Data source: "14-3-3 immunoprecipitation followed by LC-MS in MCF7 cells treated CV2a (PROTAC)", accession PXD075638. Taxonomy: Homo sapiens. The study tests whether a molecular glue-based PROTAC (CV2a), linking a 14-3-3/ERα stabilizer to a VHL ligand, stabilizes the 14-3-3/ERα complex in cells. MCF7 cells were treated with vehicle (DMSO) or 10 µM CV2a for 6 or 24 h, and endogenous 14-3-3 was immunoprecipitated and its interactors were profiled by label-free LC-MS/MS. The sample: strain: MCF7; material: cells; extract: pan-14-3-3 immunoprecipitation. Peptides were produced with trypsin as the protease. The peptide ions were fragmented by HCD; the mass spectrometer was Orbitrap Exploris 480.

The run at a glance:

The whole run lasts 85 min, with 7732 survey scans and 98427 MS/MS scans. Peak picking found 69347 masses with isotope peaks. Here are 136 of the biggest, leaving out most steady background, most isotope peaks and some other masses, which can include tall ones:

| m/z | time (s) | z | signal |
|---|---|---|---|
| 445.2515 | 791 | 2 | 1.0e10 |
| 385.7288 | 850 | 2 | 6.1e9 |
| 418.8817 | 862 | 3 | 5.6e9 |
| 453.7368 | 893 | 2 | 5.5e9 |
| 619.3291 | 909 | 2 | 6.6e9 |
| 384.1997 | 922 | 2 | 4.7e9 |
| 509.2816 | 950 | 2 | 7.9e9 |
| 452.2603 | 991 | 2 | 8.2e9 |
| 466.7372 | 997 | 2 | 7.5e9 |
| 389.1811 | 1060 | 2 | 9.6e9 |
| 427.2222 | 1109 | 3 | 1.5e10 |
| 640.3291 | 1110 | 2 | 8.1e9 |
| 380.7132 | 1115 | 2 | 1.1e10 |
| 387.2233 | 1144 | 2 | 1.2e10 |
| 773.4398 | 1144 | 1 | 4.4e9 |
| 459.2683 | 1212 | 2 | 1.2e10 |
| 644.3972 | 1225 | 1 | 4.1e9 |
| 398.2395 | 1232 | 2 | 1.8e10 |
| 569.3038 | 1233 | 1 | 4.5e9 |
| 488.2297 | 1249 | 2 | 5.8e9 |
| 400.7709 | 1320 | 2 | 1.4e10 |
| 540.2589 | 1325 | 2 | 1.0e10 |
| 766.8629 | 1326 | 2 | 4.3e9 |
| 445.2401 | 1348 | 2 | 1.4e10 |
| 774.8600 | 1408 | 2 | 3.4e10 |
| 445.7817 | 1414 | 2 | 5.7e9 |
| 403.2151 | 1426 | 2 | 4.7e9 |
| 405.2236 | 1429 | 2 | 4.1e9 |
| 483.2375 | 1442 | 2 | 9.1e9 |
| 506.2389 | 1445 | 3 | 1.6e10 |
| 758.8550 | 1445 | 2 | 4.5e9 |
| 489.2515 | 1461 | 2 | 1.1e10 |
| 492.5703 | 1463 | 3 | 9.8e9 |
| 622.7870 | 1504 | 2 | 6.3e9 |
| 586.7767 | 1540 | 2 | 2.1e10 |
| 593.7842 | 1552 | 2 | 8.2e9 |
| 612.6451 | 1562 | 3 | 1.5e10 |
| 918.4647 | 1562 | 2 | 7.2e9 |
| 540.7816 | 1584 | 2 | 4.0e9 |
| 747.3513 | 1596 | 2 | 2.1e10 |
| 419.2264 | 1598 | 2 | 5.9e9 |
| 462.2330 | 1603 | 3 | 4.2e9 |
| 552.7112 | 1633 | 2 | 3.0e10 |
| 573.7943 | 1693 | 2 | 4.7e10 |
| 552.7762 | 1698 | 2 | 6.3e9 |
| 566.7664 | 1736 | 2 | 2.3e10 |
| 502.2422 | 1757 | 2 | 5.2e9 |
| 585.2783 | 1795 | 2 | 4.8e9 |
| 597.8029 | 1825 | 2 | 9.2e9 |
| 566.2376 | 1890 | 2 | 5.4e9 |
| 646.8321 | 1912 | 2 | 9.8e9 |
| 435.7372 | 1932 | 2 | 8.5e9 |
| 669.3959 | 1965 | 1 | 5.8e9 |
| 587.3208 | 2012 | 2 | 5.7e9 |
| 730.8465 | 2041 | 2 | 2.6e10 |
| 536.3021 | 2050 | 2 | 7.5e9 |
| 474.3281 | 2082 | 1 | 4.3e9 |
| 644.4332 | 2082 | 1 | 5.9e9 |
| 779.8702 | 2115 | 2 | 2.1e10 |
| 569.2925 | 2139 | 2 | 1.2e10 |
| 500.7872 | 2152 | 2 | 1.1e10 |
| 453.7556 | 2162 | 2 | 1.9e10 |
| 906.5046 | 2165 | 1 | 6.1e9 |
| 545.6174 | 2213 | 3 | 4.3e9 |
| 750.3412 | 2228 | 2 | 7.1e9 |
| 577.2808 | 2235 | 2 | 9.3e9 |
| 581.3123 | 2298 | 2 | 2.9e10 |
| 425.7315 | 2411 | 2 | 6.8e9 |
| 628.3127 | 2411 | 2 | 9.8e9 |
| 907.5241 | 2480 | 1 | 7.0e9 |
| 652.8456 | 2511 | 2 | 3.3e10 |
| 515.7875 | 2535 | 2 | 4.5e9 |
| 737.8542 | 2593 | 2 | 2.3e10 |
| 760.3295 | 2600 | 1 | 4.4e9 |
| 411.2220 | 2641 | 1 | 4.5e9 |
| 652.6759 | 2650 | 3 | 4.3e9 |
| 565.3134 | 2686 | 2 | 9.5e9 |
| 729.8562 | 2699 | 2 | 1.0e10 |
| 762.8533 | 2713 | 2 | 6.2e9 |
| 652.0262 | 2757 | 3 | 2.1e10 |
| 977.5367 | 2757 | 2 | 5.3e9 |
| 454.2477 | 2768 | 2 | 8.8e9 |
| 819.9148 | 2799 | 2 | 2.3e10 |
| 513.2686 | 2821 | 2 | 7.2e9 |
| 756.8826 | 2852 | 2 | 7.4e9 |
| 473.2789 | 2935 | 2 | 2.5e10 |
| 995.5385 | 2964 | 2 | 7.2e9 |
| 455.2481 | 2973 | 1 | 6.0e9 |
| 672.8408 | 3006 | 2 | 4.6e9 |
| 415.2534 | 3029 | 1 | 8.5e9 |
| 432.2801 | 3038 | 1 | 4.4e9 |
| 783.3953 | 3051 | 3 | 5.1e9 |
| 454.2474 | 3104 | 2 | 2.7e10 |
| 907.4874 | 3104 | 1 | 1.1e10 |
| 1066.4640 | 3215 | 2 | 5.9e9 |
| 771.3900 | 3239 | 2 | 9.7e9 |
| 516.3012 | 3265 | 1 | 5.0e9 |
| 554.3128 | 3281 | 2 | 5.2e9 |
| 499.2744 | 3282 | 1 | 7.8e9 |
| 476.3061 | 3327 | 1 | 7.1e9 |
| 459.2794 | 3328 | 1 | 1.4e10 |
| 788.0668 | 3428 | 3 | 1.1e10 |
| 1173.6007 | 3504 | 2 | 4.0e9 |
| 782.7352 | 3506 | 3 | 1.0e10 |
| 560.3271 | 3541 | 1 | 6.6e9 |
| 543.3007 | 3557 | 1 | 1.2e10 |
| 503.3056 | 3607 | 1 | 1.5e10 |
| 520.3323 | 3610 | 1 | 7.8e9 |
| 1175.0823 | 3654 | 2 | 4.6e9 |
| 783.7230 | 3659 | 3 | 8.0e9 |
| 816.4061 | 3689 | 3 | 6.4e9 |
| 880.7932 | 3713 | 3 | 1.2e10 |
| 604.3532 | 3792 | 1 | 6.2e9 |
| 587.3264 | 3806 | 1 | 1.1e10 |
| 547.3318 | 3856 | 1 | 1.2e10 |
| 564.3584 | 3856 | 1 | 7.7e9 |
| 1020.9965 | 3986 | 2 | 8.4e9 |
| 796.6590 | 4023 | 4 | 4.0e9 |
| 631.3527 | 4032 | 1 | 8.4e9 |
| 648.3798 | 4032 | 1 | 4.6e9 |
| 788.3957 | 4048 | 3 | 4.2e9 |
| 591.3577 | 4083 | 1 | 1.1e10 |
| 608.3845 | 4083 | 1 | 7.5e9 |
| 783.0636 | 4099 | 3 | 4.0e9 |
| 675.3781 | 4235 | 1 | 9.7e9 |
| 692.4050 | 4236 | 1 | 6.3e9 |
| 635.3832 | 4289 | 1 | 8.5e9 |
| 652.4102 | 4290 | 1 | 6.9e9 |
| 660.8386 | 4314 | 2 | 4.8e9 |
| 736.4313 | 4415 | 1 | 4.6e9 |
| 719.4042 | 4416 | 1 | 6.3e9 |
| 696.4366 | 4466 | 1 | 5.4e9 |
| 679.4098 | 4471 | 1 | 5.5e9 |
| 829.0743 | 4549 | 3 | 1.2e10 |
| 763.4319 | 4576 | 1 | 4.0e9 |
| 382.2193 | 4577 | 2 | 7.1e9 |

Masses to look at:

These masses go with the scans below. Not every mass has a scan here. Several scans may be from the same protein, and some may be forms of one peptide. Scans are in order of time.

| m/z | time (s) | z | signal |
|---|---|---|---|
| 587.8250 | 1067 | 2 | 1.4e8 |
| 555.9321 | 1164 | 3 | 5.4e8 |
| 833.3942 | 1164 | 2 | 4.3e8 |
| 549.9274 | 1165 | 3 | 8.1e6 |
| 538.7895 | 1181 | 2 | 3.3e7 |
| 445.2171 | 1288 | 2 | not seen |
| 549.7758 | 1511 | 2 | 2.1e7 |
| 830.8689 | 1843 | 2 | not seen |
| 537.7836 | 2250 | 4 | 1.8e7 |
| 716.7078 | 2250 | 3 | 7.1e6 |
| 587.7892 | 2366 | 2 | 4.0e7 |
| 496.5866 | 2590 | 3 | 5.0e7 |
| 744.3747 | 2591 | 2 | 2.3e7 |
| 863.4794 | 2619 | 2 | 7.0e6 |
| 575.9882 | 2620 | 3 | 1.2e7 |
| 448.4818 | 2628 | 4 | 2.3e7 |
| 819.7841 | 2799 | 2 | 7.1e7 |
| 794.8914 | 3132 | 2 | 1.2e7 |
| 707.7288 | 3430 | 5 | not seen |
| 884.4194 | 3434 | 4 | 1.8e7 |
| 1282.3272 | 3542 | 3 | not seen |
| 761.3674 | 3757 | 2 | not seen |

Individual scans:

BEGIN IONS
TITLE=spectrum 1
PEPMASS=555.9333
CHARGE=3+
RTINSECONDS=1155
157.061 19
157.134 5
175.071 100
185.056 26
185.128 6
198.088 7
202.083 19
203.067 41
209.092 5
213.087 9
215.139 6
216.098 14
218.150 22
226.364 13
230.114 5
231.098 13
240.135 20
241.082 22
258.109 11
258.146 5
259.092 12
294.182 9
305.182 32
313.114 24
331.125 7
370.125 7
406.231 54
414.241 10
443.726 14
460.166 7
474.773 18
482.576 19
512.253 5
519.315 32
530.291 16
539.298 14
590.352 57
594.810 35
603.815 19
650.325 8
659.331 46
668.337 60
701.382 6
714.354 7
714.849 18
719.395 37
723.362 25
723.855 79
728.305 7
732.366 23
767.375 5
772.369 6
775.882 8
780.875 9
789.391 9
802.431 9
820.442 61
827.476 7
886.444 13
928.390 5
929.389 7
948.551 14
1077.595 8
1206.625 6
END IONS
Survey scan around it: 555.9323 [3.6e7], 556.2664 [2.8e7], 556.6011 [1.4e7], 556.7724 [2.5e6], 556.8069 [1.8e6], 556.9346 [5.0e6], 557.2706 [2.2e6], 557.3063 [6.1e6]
Identified fragments: y2 +AK = 218.150; y3 +S = 305.182; y4 +T = 406.231; y5 +L = 519.315; y6 +A = 590.352; y7 +E = 719.395; y8 +T = 820.442; y9(2+) +K = 474.773; y10(2+) +E = 539.298; y11 +E = 1206.625; y11(2+) = 603.815; y12(2+) +E = 668.337; y13(2+) +Q = 732.366; y14(2+) +S = 775.882; b2 +DS = 203.067; b3 +Q = 331.125; b4 +E = 460.166; y7-H2O = 701.382; y8-H2O = 802.431; y10-H2O(2+) = 530.291; y11-H2O(2+) = 594.810; y12-H2O(2+) = 659.331; y13-H2O(2+) = 723.362; y13-NH3(2+) = 723.855; y14-NH3(2+) = 767.375; b2-H2O = 185.056; b3-H2O = 313.114; b8-H2O = 929.389; a2 = 175.071; int. AL-CO = 157.134; int. AL = 185.128; int. SQ-H2O = 198.088; int. TE-H2O = 213.087; int. LT = 215.139; int. SQ = 216.098; int. QE-CO = 230.114; int. TE = 231.098; int. EK-H2O = 240.135; int. EE-H2O = 241.082; int. QE = 258.109; int. EK = 258.146; int. EE = 259.092
Sequence: DSQEEEKTEALTSAK, probability 0.99

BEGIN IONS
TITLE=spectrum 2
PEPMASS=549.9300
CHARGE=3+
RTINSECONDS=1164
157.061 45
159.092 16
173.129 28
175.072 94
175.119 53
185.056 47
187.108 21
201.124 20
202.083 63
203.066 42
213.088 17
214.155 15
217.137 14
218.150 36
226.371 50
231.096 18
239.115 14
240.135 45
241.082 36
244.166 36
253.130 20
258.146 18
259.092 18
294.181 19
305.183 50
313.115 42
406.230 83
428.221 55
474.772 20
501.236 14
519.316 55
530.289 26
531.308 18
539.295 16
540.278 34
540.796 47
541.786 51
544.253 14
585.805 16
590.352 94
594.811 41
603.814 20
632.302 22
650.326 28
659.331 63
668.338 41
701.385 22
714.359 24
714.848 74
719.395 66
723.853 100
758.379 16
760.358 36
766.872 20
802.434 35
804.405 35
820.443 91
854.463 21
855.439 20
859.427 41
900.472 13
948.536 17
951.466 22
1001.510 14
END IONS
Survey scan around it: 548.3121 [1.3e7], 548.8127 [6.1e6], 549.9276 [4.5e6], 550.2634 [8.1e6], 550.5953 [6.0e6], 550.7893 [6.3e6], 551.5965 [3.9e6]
Identified fragments: y2 +AK = 218.150; y3 +S = 305.183; y4 +T = 406.230; y5 +L = 519.316; y6 +A = 590.352; y7 +E = 719.395; y8 +T = 820.443; y9 +K = 948.536; y9(2+) = 474.772; y10(2+) +E = 539.295; y11(2+) +E = 603.814; y12(2+) +E(-18.01) = 659.331; y14(2+) +SQ = 766.872; b2 +DS = 203.066; y2-NH3 = 201.124; y7-H2O = 701.385; y8-H2O = 802.434; y10-H2O(2+) = 530.289; y11-H2O(2+) = 594.811; y12-H2O(2+) = 650.326; y13-H2O(2+) = 714.359; y13-NH3(2+) = 714.848; b2-H2O = 185.056; b3-H2O = 313.115; a2 = 175.072; precursor-NH3(3+) = 544.253; int. E(-18.01)E-CO = 213.088; int. TE = 231.096; int. EK-H2O = 240.135; int. E(-18.01)E = 241.082; int. EK = 258.146; int. EE = 259.092
Sequence: DSQE(-18.01)EEKTEALTSAK, probability 0.30; DSQEE(-18.01)EKTEALTSAK, probability 0.25; DSQEEE(-18.01)KTEALTSAK, probability 0.25; DS(-18.01)QEEEKTEALTSAK, probability 0.05

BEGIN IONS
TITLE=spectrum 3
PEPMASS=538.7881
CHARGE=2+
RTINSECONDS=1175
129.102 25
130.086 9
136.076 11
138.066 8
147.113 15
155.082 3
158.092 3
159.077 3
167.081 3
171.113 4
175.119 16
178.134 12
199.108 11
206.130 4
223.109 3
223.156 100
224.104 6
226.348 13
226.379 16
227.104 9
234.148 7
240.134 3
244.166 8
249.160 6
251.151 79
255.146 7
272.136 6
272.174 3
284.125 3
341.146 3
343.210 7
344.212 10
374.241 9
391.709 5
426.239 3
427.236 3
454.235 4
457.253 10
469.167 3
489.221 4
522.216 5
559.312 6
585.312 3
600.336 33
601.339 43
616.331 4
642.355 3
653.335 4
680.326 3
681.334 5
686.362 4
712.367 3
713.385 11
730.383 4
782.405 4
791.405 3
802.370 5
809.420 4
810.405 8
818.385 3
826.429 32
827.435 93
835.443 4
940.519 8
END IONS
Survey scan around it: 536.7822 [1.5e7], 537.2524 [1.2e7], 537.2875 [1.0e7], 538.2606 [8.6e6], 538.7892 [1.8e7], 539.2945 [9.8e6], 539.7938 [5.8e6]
Identified fragments: y1 +K = 147.113; y4 +GGL = 374.241; y6 +PE = 600.336; y8 +PE = 826.429; b2 +HL = 251.151; y1-H2O = 129.102; y1-NH3 = 130.086; a2 = 223.156; int. PEG = 284.125; int. PEGG = 341.146
Sequence: HLPEPEGGLK, probability 0.90

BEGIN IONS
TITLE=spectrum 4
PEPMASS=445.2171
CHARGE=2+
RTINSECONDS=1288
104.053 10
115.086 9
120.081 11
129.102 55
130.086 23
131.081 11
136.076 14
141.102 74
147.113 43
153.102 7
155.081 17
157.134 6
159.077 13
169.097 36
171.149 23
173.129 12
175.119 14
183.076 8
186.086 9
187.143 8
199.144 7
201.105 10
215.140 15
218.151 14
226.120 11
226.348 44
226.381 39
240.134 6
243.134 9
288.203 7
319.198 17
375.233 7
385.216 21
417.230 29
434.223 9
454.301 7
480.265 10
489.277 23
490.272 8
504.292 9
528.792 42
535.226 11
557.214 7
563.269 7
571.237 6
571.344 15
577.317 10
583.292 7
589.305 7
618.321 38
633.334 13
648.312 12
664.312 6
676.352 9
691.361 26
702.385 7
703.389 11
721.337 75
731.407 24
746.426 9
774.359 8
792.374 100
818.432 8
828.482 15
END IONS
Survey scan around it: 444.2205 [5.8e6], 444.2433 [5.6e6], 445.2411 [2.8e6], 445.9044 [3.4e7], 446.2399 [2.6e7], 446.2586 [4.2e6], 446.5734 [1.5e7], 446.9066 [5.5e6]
Identified fragments: y1 +K = 147.113; y2 +A = 218.151; y3 +T = 319.198; y4 +D = 434.223; y5 +E = 563.269; y6 +T = 664.312; y7 +G = 721.337; y8 +A = 792.374; b2 +PA = 169.097; b3 +G = 226.120; b6 +TED = 571.237; y1-H2O = 129.102; y1-NH3 = 130.086; y8-H2O = 774.359; a2 = 141.102
Sequence: PAGTEDTAK, probability 0.99

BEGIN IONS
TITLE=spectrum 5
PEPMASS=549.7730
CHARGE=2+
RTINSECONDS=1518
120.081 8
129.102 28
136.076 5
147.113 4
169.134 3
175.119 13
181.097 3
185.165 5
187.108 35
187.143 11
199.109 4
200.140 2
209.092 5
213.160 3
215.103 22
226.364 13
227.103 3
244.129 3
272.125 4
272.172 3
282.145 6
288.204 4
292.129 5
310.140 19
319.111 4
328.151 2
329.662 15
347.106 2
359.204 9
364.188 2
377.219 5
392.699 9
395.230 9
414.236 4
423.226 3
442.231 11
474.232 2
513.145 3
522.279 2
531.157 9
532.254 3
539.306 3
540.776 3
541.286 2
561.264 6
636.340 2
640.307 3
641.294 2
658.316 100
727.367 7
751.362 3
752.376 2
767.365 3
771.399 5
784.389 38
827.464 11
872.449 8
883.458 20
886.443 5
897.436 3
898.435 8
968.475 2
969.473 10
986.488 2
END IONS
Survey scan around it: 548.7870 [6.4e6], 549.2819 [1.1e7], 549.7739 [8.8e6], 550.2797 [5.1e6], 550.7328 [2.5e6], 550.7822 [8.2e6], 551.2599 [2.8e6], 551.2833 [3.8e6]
Identified fragments: y1 +R = 175.119; y2 +P = 272.172; y3 +S = 359.204; y4 +D = 474.232; y5 +S = 561.264; y6 +P = 658.316; y6(2+) = 329.662; y7 +L = 771.399; y8 +T = 872.449; b2 +EP = 227.103; b3 +T = 328.151; y6-H2O = 640.307; y6-NH3 = 641.294; b2-H2O = 209.092; b3-H2O = 310.140; b4-H2O = 423.226; a2 = 199.109; precursor-H2O(2+) = 540.776
Sequence: EPTLPSDSPR, probability 0.99

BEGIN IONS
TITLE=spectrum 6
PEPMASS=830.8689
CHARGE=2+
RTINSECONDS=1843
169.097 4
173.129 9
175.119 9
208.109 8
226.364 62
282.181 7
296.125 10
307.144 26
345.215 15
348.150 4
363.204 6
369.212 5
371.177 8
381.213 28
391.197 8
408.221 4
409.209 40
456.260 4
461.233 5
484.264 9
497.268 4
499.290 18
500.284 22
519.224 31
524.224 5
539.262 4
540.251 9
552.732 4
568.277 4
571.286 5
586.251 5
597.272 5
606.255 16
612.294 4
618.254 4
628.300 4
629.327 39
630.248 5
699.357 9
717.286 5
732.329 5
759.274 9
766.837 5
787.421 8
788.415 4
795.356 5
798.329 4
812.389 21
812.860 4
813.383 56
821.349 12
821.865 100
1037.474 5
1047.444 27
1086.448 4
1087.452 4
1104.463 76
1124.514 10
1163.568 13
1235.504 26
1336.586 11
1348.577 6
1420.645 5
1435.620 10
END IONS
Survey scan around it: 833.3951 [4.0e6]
Identified fragments: y2 +C(+57.02)K = 307.144; y4 +PD = 519.224; y5 +S = 606.255; y7 +SQ = 821.349; y9 +PE = 1047.444; y9(2+) = 524.224; y10 +G = 1104.463; y10(2+) = 552.732; y11 +M = 1235.504; y11(2+) = 618.254; y12 +L = 1348.577; y13 +S = 1435.620; y14(2+) +P = 766.837; y6-NH3 = 717.286; y10-H2O = 1086.448; b2-H2O = 208.109; b3-NH3 = 296.125; b4-H2O = 408.221; b4-NH3 = 409.209; b5-H2O = 539.262; b5-NH3 = 540.251; b6-NH3 = 597.272; b10-H2O = 1037.474; b11-H2O = 1124.514; b13-H2O = 1336.586; precursor-H2O(2+) = 821.865; y10-H2O+i = 1087.452
Sequence: QPSLMGPESQSPDC(+57.02)K, probability 0.99

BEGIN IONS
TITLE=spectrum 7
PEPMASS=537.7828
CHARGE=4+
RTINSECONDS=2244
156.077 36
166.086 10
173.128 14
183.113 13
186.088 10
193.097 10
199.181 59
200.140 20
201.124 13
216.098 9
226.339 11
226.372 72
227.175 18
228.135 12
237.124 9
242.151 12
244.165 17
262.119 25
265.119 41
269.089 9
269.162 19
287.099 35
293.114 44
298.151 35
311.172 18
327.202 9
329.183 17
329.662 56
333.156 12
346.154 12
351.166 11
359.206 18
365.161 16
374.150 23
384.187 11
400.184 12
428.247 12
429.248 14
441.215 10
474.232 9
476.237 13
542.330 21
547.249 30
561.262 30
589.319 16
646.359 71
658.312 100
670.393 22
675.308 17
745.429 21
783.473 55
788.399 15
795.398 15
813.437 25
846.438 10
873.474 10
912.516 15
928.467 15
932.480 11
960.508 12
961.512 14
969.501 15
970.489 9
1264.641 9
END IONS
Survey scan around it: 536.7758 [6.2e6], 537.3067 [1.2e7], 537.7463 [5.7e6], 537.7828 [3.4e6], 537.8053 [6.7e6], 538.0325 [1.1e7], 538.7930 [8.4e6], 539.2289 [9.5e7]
Relative to scan 5, this peptide measures about 1049.57 Da heavier. Recurring here: that scan's y3, y4, y5, y6 and y6(2+).
Identified fragments: y3 +SPR = 359.206; y4 +D = 474.232; y5 +S = 561.262; y6 +P = 658.312; y6(2+) = 329.662; y9 +PTL = 969.501; y14(2+) = 795.398; b2 +IL = 227.175; a2 = 199.181; int. LGG = 228.135; int. GGF = 262.119; int. GGFA = 333.156
Sequence: ILGGFAPEHKEPTLPSDSPR, probability 0.90

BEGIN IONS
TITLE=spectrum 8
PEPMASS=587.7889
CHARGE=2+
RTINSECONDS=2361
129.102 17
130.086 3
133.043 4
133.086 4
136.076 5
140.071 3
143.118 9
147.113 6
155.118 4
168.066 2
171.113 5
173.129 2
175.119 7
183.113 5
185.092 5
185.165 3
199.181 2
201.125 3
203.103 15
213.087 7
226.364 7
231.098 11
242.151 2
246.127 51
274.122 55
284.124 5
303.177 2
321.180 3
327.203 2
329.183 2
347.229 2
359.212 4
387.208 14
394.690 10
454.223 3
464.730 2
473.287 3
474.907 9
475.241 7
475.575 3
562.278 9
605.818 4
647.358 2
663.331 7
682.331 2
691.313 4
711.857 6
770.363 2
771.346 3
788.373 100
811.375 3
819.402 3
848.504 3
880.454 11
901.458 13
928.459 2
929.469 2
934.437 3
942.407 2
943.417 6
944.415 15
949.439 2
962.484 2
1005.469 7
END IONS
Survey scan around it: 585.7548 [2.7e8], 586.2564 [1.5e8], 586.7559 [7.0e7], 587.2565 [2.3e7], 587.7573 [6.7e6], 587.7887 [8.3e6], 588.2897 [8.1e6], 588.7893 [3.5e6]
Identified fragments: y1 +R = 175.119; y5 = 562.278; y7 +PE = 788.373; y7(2+) = 394.690; y8 +I = 901.458; b2 +C(+57.02)L = 274.122; b3 +I = 387.208; y7-H2O = 770.363; y7-NH3 = 771.346; a1 = 133.043; a2 = 246.127; a3 = 359.212; int. AV-CO = 143.118; int. AV = 171.113; int. PEG = 284.124
Sequence: C(+57.02)LIPEGAVC(+57.02)R, probability 0.99

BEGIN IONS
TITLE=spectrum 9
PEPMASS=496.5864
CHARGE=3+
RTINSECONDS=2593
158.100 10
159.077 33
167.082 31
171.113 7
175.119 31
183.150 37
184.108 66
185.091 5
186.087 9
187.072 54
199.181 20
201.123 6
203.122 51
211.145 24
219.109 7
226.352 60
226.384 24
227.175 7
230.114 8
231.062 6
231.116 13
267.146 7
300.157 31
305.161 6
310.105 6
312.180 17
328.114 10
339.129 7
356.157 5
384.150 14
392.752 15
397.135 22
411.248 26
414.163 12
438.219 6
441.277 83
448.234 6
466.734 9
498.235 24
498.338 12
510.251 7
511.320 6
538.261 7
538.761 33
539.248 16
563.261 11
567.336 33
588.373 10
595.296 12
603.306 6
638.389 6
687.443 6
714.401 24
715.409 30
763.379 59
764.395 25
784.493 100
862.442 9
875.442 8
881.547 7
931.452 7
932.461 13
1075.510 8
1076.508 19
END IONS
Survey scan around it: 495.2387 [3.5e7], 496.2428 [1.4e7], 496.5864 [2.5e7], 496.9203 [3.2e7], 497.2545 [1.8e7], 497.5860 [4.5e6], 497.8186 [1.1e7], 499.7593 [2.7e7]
Identified fragments: y1 +R = 175.119; y2 +H = 312.180; y3 +V = 411.248; y5 +GV = 567.336; y6 +F = 714.401; y8 +GC(+57.02) = 931.452; y10 +GS = 1075.510; y10(2+) = 538.261; b2 +GE = 187.072; b3 +L = 300.157; a2 = 159.077
Sequence: GELLGSGC(+57.02)FGVVHR, probability 0.99

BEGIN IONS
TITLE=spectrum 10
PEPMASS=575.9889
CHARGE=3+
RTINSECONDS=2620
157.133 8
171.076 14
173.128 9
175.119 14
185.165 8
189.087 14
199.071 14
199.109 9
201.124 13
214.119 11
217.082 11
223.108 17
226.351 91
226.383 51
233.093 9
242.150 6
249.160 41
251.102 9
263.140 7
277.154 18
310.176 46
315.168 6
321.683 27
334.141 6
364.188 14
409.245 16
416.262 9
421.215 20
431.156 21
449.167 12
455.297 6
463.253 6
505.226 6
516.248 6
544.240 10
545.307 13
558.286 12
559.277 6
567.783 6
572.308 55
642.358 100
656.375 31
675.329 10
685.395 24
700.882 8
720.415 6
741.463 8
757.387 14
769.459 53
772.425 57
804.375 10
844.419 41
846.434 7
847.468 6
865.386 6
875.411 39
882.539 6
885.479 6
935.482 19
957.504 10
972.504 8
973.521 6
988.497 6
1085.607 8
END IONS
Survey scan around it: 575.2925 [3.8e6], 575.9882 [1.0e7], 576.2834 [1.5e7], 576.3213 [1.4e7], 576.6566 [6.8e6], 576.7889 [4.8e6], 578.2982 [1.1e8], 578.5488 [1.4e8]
Identified fragments: y1 +R = 175.119; y3 +LQ = 416.262; y4 +E = 545.307; y5 +P = 642.358; y5(2+) = 321.683; y6 +D = 757.387; y7 +S = 844.419; y8 +L = 957.504; b5 = 455.297; b8 +SGG = 656.375; b9 +L = 769.459; b10 +L = 882.539; a9 = 741.463; int. AAA = 214.119; int. LSGG = 315.168
Sequence: KAAALSGGLLSDPELQR, probability 0.99

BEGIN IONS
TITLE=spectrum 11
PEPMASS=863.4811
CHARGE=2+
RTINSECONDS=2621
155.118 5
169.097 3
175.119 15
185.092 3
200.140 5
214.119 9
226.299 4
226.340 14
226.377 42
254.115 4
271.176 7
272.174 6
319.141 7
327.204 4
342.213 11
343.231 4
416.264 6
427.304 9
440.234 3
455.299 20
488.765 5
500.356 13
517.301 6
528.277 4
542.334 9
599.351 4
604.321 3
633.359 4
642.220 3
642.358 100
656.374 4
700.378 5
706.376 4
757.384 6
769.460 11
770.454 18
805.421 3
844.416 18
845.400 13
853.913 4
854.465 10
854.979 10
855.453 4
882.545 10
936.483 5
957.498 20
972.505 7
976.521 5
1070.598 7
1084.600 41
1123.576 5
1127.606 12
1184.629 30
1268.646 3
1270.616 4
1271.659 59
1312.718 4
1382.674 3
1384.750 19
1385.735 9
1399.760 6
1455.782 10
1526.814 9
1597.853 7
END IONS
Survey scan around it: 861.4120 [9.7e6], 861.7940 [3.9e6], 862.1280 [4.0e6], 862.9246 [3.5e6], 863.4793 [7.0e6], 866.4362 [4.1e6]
Same neutral mass as scan 10, at another charge and at about the same time. Shared peaks include scan 10's b9, b10, y1, y3, y5, y6, y7 and y8.
Identified fragments: y1 +R = 175.119; y3 +LQ = 416.264; y5 +PE = 642.358; y6 +D = 757.384; y7 +S = 844.416; y8 +L = 957.498; y10 +GL = 1127.606; y11 +G = 1184.629; y12 +S = 1271.659; y13 +L = 1384.750; y14 +A = 1455.782; y15 +A = 1526.814; y16 +A = 1597.853; b2 +KA = 200.140; b3 +A = 271.176; b4 +A = 342.213; b5 +L = 455.299; b6 +S = 542.334; b7 +G = 599.351; b8 +G = 656.374; b9 +L = 769.460; b10 +L = 882.545; b12 +SD = 1084.600; y4-NH3 = 528.277; a5 = 427.304; precursor-H2O(2+) = 854.465; int. AAA = 214.119; int. AAAL = 327.204
Sequence: KAAALSGGLLSDPELQR, probability 0.99

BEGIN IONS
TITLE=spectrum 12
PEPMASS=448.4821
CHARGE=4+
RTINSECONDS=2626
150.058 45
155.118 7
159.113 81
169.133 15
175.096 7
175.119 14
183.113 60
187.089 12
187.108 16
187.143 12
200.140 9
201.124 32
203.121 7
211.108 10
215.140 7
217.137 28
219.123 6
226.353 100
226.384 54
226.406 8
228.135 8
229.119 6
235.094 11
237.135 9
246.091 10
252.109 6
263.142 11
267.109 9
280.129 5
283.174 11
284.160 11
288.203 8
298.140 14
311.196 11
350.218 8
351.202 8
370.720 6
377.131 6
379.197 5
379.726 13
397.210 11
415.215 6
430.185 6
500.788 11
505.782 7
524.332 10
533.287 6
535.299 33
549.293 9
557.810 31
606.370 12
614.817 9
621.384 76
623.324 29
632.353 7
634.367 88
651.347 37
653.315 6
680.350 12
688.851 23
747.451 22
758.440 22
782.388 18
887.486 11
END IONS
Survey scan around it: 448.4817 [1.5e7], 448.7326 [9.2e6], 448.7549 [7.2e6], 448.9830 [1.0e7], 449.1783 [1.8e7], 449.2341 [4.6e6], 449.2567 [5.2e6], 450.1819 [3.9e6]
Identified fragments: y1 +R = 175.119; y2 +L = 288.203; y4 +HV = 524.332; y5 +P = 621.384; y5(2+) = 311.196; y6 +H = 758.440; y6(2+) = 379.726; y7 +E = 887.486; y8(2+) +L = 500.788; y9(2+) +N = 557.810; y10(2+) +M = 623.324; y11(2+) +M = 688.851; b2 +EV = 229.119; b4 +SV = 415.215; y9-NH3(2+) = 549.293; y10-NH3(2+) = 614.817; b2-H2O = 211.108; b3-H2O = 298.140; b4-H2O = 397.210; a2 = 201.124; int. HVL = 350.218; int. MMN = 377.131
Sequence: EVSVMMNLEHPHVLR, probability 0.99

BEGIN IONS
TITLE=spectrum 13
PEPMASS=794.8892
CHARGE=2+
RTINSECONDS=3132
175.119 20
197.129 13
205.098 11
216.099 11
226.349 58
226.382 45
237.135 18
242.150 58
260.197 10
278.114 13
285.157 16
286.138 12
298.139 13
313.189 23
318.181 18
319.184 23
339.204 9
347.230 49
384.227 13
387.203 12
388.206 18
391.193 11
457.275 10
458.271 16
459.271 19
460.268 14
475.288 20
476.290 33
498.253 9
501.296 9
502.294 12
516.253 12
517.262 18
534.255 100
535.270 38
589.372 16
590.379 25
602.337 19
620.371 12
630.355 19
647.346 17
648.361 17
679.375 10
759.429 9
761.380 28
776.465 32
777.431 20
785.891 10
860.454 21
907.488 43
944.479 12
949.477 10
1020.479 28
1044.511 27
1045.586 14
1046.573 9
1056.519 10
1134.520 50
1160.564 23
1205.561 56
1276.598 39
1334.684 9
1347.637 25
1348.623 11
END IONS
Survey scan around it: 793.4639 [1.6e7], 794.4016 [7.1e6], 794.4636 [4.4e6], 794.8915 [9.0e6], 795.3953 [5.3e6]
Identified fragments: y1 +R = 175.119; y4 +PMM = 534.255; y6 +NI = 761.380; y7 +V = 860.454; y8 +C(+57.02) = 1020.479; y9 +N = 1134.520; y10 +A = 1205.561; y11 +A = 1276.598; y12 +A = 1347.637; b3 +AAV = 242.150; b4 +A = 313.189; b5 +A = 384.227; precursor-H2O(2+) = 785.891
Sequence: AAVAAANC(+57.02)VNIPMMR, probability 0.99

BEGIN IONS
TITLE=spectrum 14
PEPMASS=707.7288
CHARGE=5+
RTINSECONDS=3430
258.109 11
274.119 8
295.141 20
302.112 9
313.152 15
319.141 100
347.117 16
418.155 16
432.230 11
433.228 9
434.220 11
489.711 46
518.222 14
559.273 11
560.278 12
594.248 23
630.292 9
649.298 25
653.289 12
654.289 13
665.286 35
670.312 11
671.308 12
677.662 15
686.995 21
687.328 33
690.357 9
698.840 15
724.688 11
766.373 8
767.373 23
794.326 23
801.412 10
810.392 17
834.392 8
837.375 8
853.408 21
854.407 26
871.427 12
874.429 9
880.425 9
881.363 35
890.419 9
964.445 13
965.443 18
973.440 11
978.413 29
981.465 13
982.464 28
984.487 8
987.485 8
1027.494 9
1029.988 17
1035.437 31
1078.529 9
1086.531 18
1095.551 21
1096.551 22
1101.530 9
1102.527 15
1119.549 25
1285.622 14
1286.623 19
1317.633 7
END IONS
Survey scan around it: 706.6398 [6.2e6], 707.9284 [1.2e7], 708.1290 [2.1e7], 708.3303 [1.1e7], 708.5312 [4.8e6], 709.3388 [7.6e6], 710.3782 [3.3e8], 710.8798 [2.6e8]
Identified fragments: y3 +C(+57.02)VR = 434.220; y4 +C(+57.02) = 594.248; y5 +A = 665.286; y6 +E = 794.326; y7 +S = 881.363; y8 +P = 978.413; y8(2+) = 489.711; y9 +G = 1035.437; y9(2+) = 518.222; b2 +C(+57.02)W = 347.117; b3 +A = 418.155; b16(3+) = 630.292; b17(2+) +G = 973.440; b17(3+) = 649.298; b18(2+) +L = 1029.988; b18(3+) = 686.995; b19(2+) +L = 1086.531; b19(3+) = 724.688; b20(3+) +Q = 767.373; b21(3+) +E = 810.392; b17-H2O(2+) = 964.445; int. QE = 258.109; int. AGPS = 313.152; b18(3+)+i = 687.328
Sequence: C(+57.02)WAPHPADRPSFSHLEGLLQEAGPSEAC(+57.02)C(+57.02)VR, probability 0.99

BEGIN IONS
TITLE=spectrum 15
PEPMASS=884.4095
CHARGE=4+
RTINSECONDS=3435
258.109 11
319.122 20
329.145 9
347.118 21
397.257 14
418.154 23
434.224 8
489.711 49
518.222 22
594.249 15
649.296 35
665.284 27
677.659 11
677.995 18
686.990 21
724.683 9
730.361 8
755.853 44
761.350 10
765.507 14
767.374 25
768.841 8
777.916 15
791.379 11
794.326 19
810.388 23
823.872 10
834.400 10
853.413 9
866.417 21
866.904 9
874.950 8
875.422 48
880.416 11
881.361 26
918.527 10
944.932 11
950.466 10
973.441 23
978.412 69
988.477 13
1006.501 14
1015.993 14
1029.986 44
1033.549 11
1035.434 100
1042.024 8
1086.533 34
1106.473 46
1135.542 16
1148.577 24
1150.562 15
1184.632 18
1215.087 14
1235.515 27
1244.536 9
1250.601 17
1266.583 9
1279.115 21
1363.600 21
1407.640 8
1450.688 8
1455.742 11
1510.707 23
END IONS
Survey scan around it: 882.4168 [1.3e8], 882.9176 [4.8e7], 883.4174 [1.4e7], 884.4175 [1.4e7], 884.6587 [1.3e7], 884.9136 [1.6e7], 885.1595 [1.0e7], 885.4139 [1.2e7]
The same neutral mass as scan 14, at another charge and at about the same time. Recurring here: that scan's y4, y5, y6, y7, y8, y8(2+), y9 and y9(2+).
Identified fragments: y3 +C(+57.02)VR = 434.224; y4 +C(+57.02) = 594.249; y5 +A = 665.284; y6 +E = 794.326; y7 +S = 881.361; y8 +P = 978.412; y8(2+) = 489.711; y9 +G = 1035.434; y9(2+) = 518.222; y10 +A = 1106.473; y11 +E = 1235.515; y27(2+) = 1510.707; b2 +C(+57.02)W = 347.118; b3 +A = 418.154; b14(2+) = 823.872; b15(2+) +L = 880.416; b16(2+) +E = 944.932; b17(2+) +G = 973.441; b17(3+) = 649.296; b18(2+) +L = 1029.986; b18(3+) = 686.990; b19(2+) +L = 1086.533; b19(3+) = 724.683; b20(2+) +Q = 1150.562; b20(3+) = 767.374; b21(2+) +E = 1215.087; b21(3+) = 810.388; b22(2+) +A = 1250.601; b23(2+) +G = 1279.115; a2 = 319.122; int. QE = 258.109; int. QEA = 329.145
Sequence: C(+57.02)WAPHPADRPSFSHLEGLLQEAGPSEAC(+57.02)C(+57.02)VR, probability 0.99

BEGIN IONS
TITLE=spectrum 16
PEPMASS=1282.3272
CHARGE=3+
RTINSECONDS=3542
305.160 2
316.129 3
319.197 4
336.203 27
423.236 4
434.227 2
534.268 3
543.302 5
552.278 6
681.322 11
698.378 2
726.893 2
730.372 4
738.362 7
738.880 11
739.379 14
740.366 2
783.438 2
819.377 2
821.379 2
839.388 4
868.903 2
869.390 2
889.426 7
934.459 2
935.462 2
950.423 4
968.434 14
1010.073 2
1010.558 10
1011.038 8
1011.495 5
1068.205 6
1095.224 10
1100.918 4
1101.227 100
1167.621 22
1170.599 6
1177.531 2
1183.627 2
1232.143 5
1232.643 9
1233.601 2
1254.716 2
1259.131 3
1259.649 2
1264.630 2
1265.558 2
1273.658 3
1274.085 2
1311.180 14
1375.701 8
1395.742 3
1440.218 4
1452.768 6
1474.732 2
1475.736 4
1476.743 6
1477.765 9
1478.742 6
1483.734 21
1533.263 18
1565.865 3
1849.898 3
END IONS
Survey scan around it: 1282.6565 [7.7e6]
Identified fragments: y3 +TAK = 319.197; y4 +D = 434.227; y9 = 889.426; y12 +PAL = 1170.599; y14 +PK = 1395.742; y14(2+) = 698.378; y15 +G = 1452.768; y15(2+) = 726.893; y16 +L = 1565.865; y16(2+) = 783.438; y23(2+) = 1167.621; y24(2+) +E = 1232.143; y26(2+) +GT = 1311.180; y27(2+) +E = 1375.701; y28(2+) +E = 1440.218; y29(2+) +S = 1483.734; y30(2+) +V = 1533.263; y25-H2O(2+) = 1273.658; y29-H2O(2+) = 1474.732; y24(2+)+i = 1232.643
Sequence: SGRARVH(+15.99)VSEEGTEPEAMLQVLGPKPALPAGTEDTAK, probability 0.90

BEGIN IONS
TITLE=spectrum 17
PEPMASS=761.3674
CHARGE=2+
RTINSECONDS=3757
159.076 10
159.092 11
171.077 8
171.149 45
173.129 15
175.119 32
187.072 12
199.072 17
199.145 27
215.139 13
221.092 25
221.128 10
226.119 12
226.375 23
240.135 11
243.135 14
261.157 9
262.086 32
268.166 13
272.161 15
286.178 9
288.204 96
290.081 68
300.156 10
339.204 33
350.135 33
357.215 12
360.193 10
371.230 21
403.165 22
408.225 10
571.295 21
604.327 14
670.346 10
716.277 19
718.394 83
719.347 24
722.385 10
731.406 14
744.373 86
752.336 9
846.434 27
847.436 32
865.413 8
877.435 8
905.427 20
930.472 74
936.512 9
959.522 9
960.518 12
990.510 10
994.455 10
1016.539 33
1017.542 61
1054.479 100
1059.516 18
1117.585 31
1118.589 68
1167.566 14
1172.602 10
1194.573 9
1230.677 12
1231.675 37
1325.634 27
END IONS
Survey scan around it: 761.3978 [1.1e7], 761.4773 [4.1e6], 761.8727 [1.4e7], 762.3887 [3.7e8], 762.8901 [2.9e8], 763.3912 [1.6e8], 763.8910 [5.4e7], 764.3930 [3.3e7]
Identified fragments: y2 +NK = 261.157; y3 +F = 408.225; y7 = 930.472; y8 +E = 1059.516; y9 +L = 1172.602; b2 +YG = 221.092; b3 +E = 350.135
Sequence: YGELEPYVYFNK, probability 0.90

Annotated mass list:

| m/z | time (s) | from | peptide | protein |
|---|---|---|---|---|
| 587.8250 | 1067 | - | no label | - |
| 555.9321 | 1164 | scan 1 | DSQEEEKTEALTSAK | GSN |
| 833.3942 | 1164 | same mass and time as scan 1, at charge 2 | DSQEEEKTEALTSAK | GSN |
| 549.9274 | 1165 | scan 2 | DSQE(-18.01)EEKTEALTSAK (site uncertain) | GSN |
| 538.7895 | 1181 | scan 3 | HLPEPEGGLK | TNK1 |
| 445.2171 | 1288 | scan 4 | PAGTEDTAK | GSN |
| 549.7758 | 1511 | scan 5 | EPTLPSDSPR | TNK1 |
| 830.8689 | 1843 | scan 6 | QPSLMGPESQSPDC(+57.02)K | SAMD4A |
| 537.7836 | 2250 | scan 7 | ILGGFAPEHKEPTLPSDSPR | TNK1 |
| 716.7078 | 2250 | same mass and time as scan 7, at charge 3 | ILGGFAPEHKEPTLPSDSPR | TNK1 |
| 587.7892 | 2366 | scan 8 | C(+57.02)LIPEGAVC(+57.02)R | TNK1 |
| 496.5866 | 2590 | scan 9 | GELLGSGC(+57.02)FGVVHR | TNK1 |
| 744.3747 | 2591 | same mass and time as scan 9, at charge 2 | GELLGSGC(+57.02)FGVVHR | TNK1 |
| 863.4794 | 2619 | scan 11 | KAAALSGGLLSDPELQR | TNK1 |
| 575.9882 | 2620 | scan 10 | KAAALSGGLLSDPELQR | TNK1 |
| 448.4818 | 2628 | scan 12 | EVSVMMNLEHPHVLR | TNK1 |
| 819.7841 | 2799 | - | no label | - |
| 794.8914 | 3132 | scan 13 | AAVAAANC(+57.02)VNIPMMR | SFXN2 |
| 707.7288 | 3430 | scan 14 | C(+57.02)WAPHPADRPSFSHLEGLLQEAGPSEAC(+57.02)C(+57.02)VR | TNK1 |
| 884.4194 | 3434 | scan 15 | C(+57.02)WAPHPADRPSFSHLEGLLQEAGPSEAC(+57.02)C(+57.02)VR | TNK1 |
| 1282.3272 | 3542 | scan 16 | SGRARVH(+15.99)VSEEGTEPEAMLQVLGPKPALPAGTEDTAK | GSN |
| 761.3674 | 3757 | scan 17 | YGELEPYVYFNK | SFXN2 |

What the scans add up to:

- Scans 1, 2, 4 and 16: 3 peptides of Gelsolin (GSN, P06396). These scans cover residues 253-289 and 714-728 of its 782 residues.
- Scans 3, 5, 7, 8, 9, 10, 11, 12, 14 and 15: 8 peptides of Non-receptor tyrosine-protein kinase TNK1 (TNK1, Q13470). These scans cover residues 79-132, 168-182, 359-389 and 577-593 of its 666 residues.
- Scans 13 and 17: 2 peptides of Sideroflexin-2 (SFXN2, Q96NB2). These scans cover residues 182-196 and 309-320 of its 322 residues.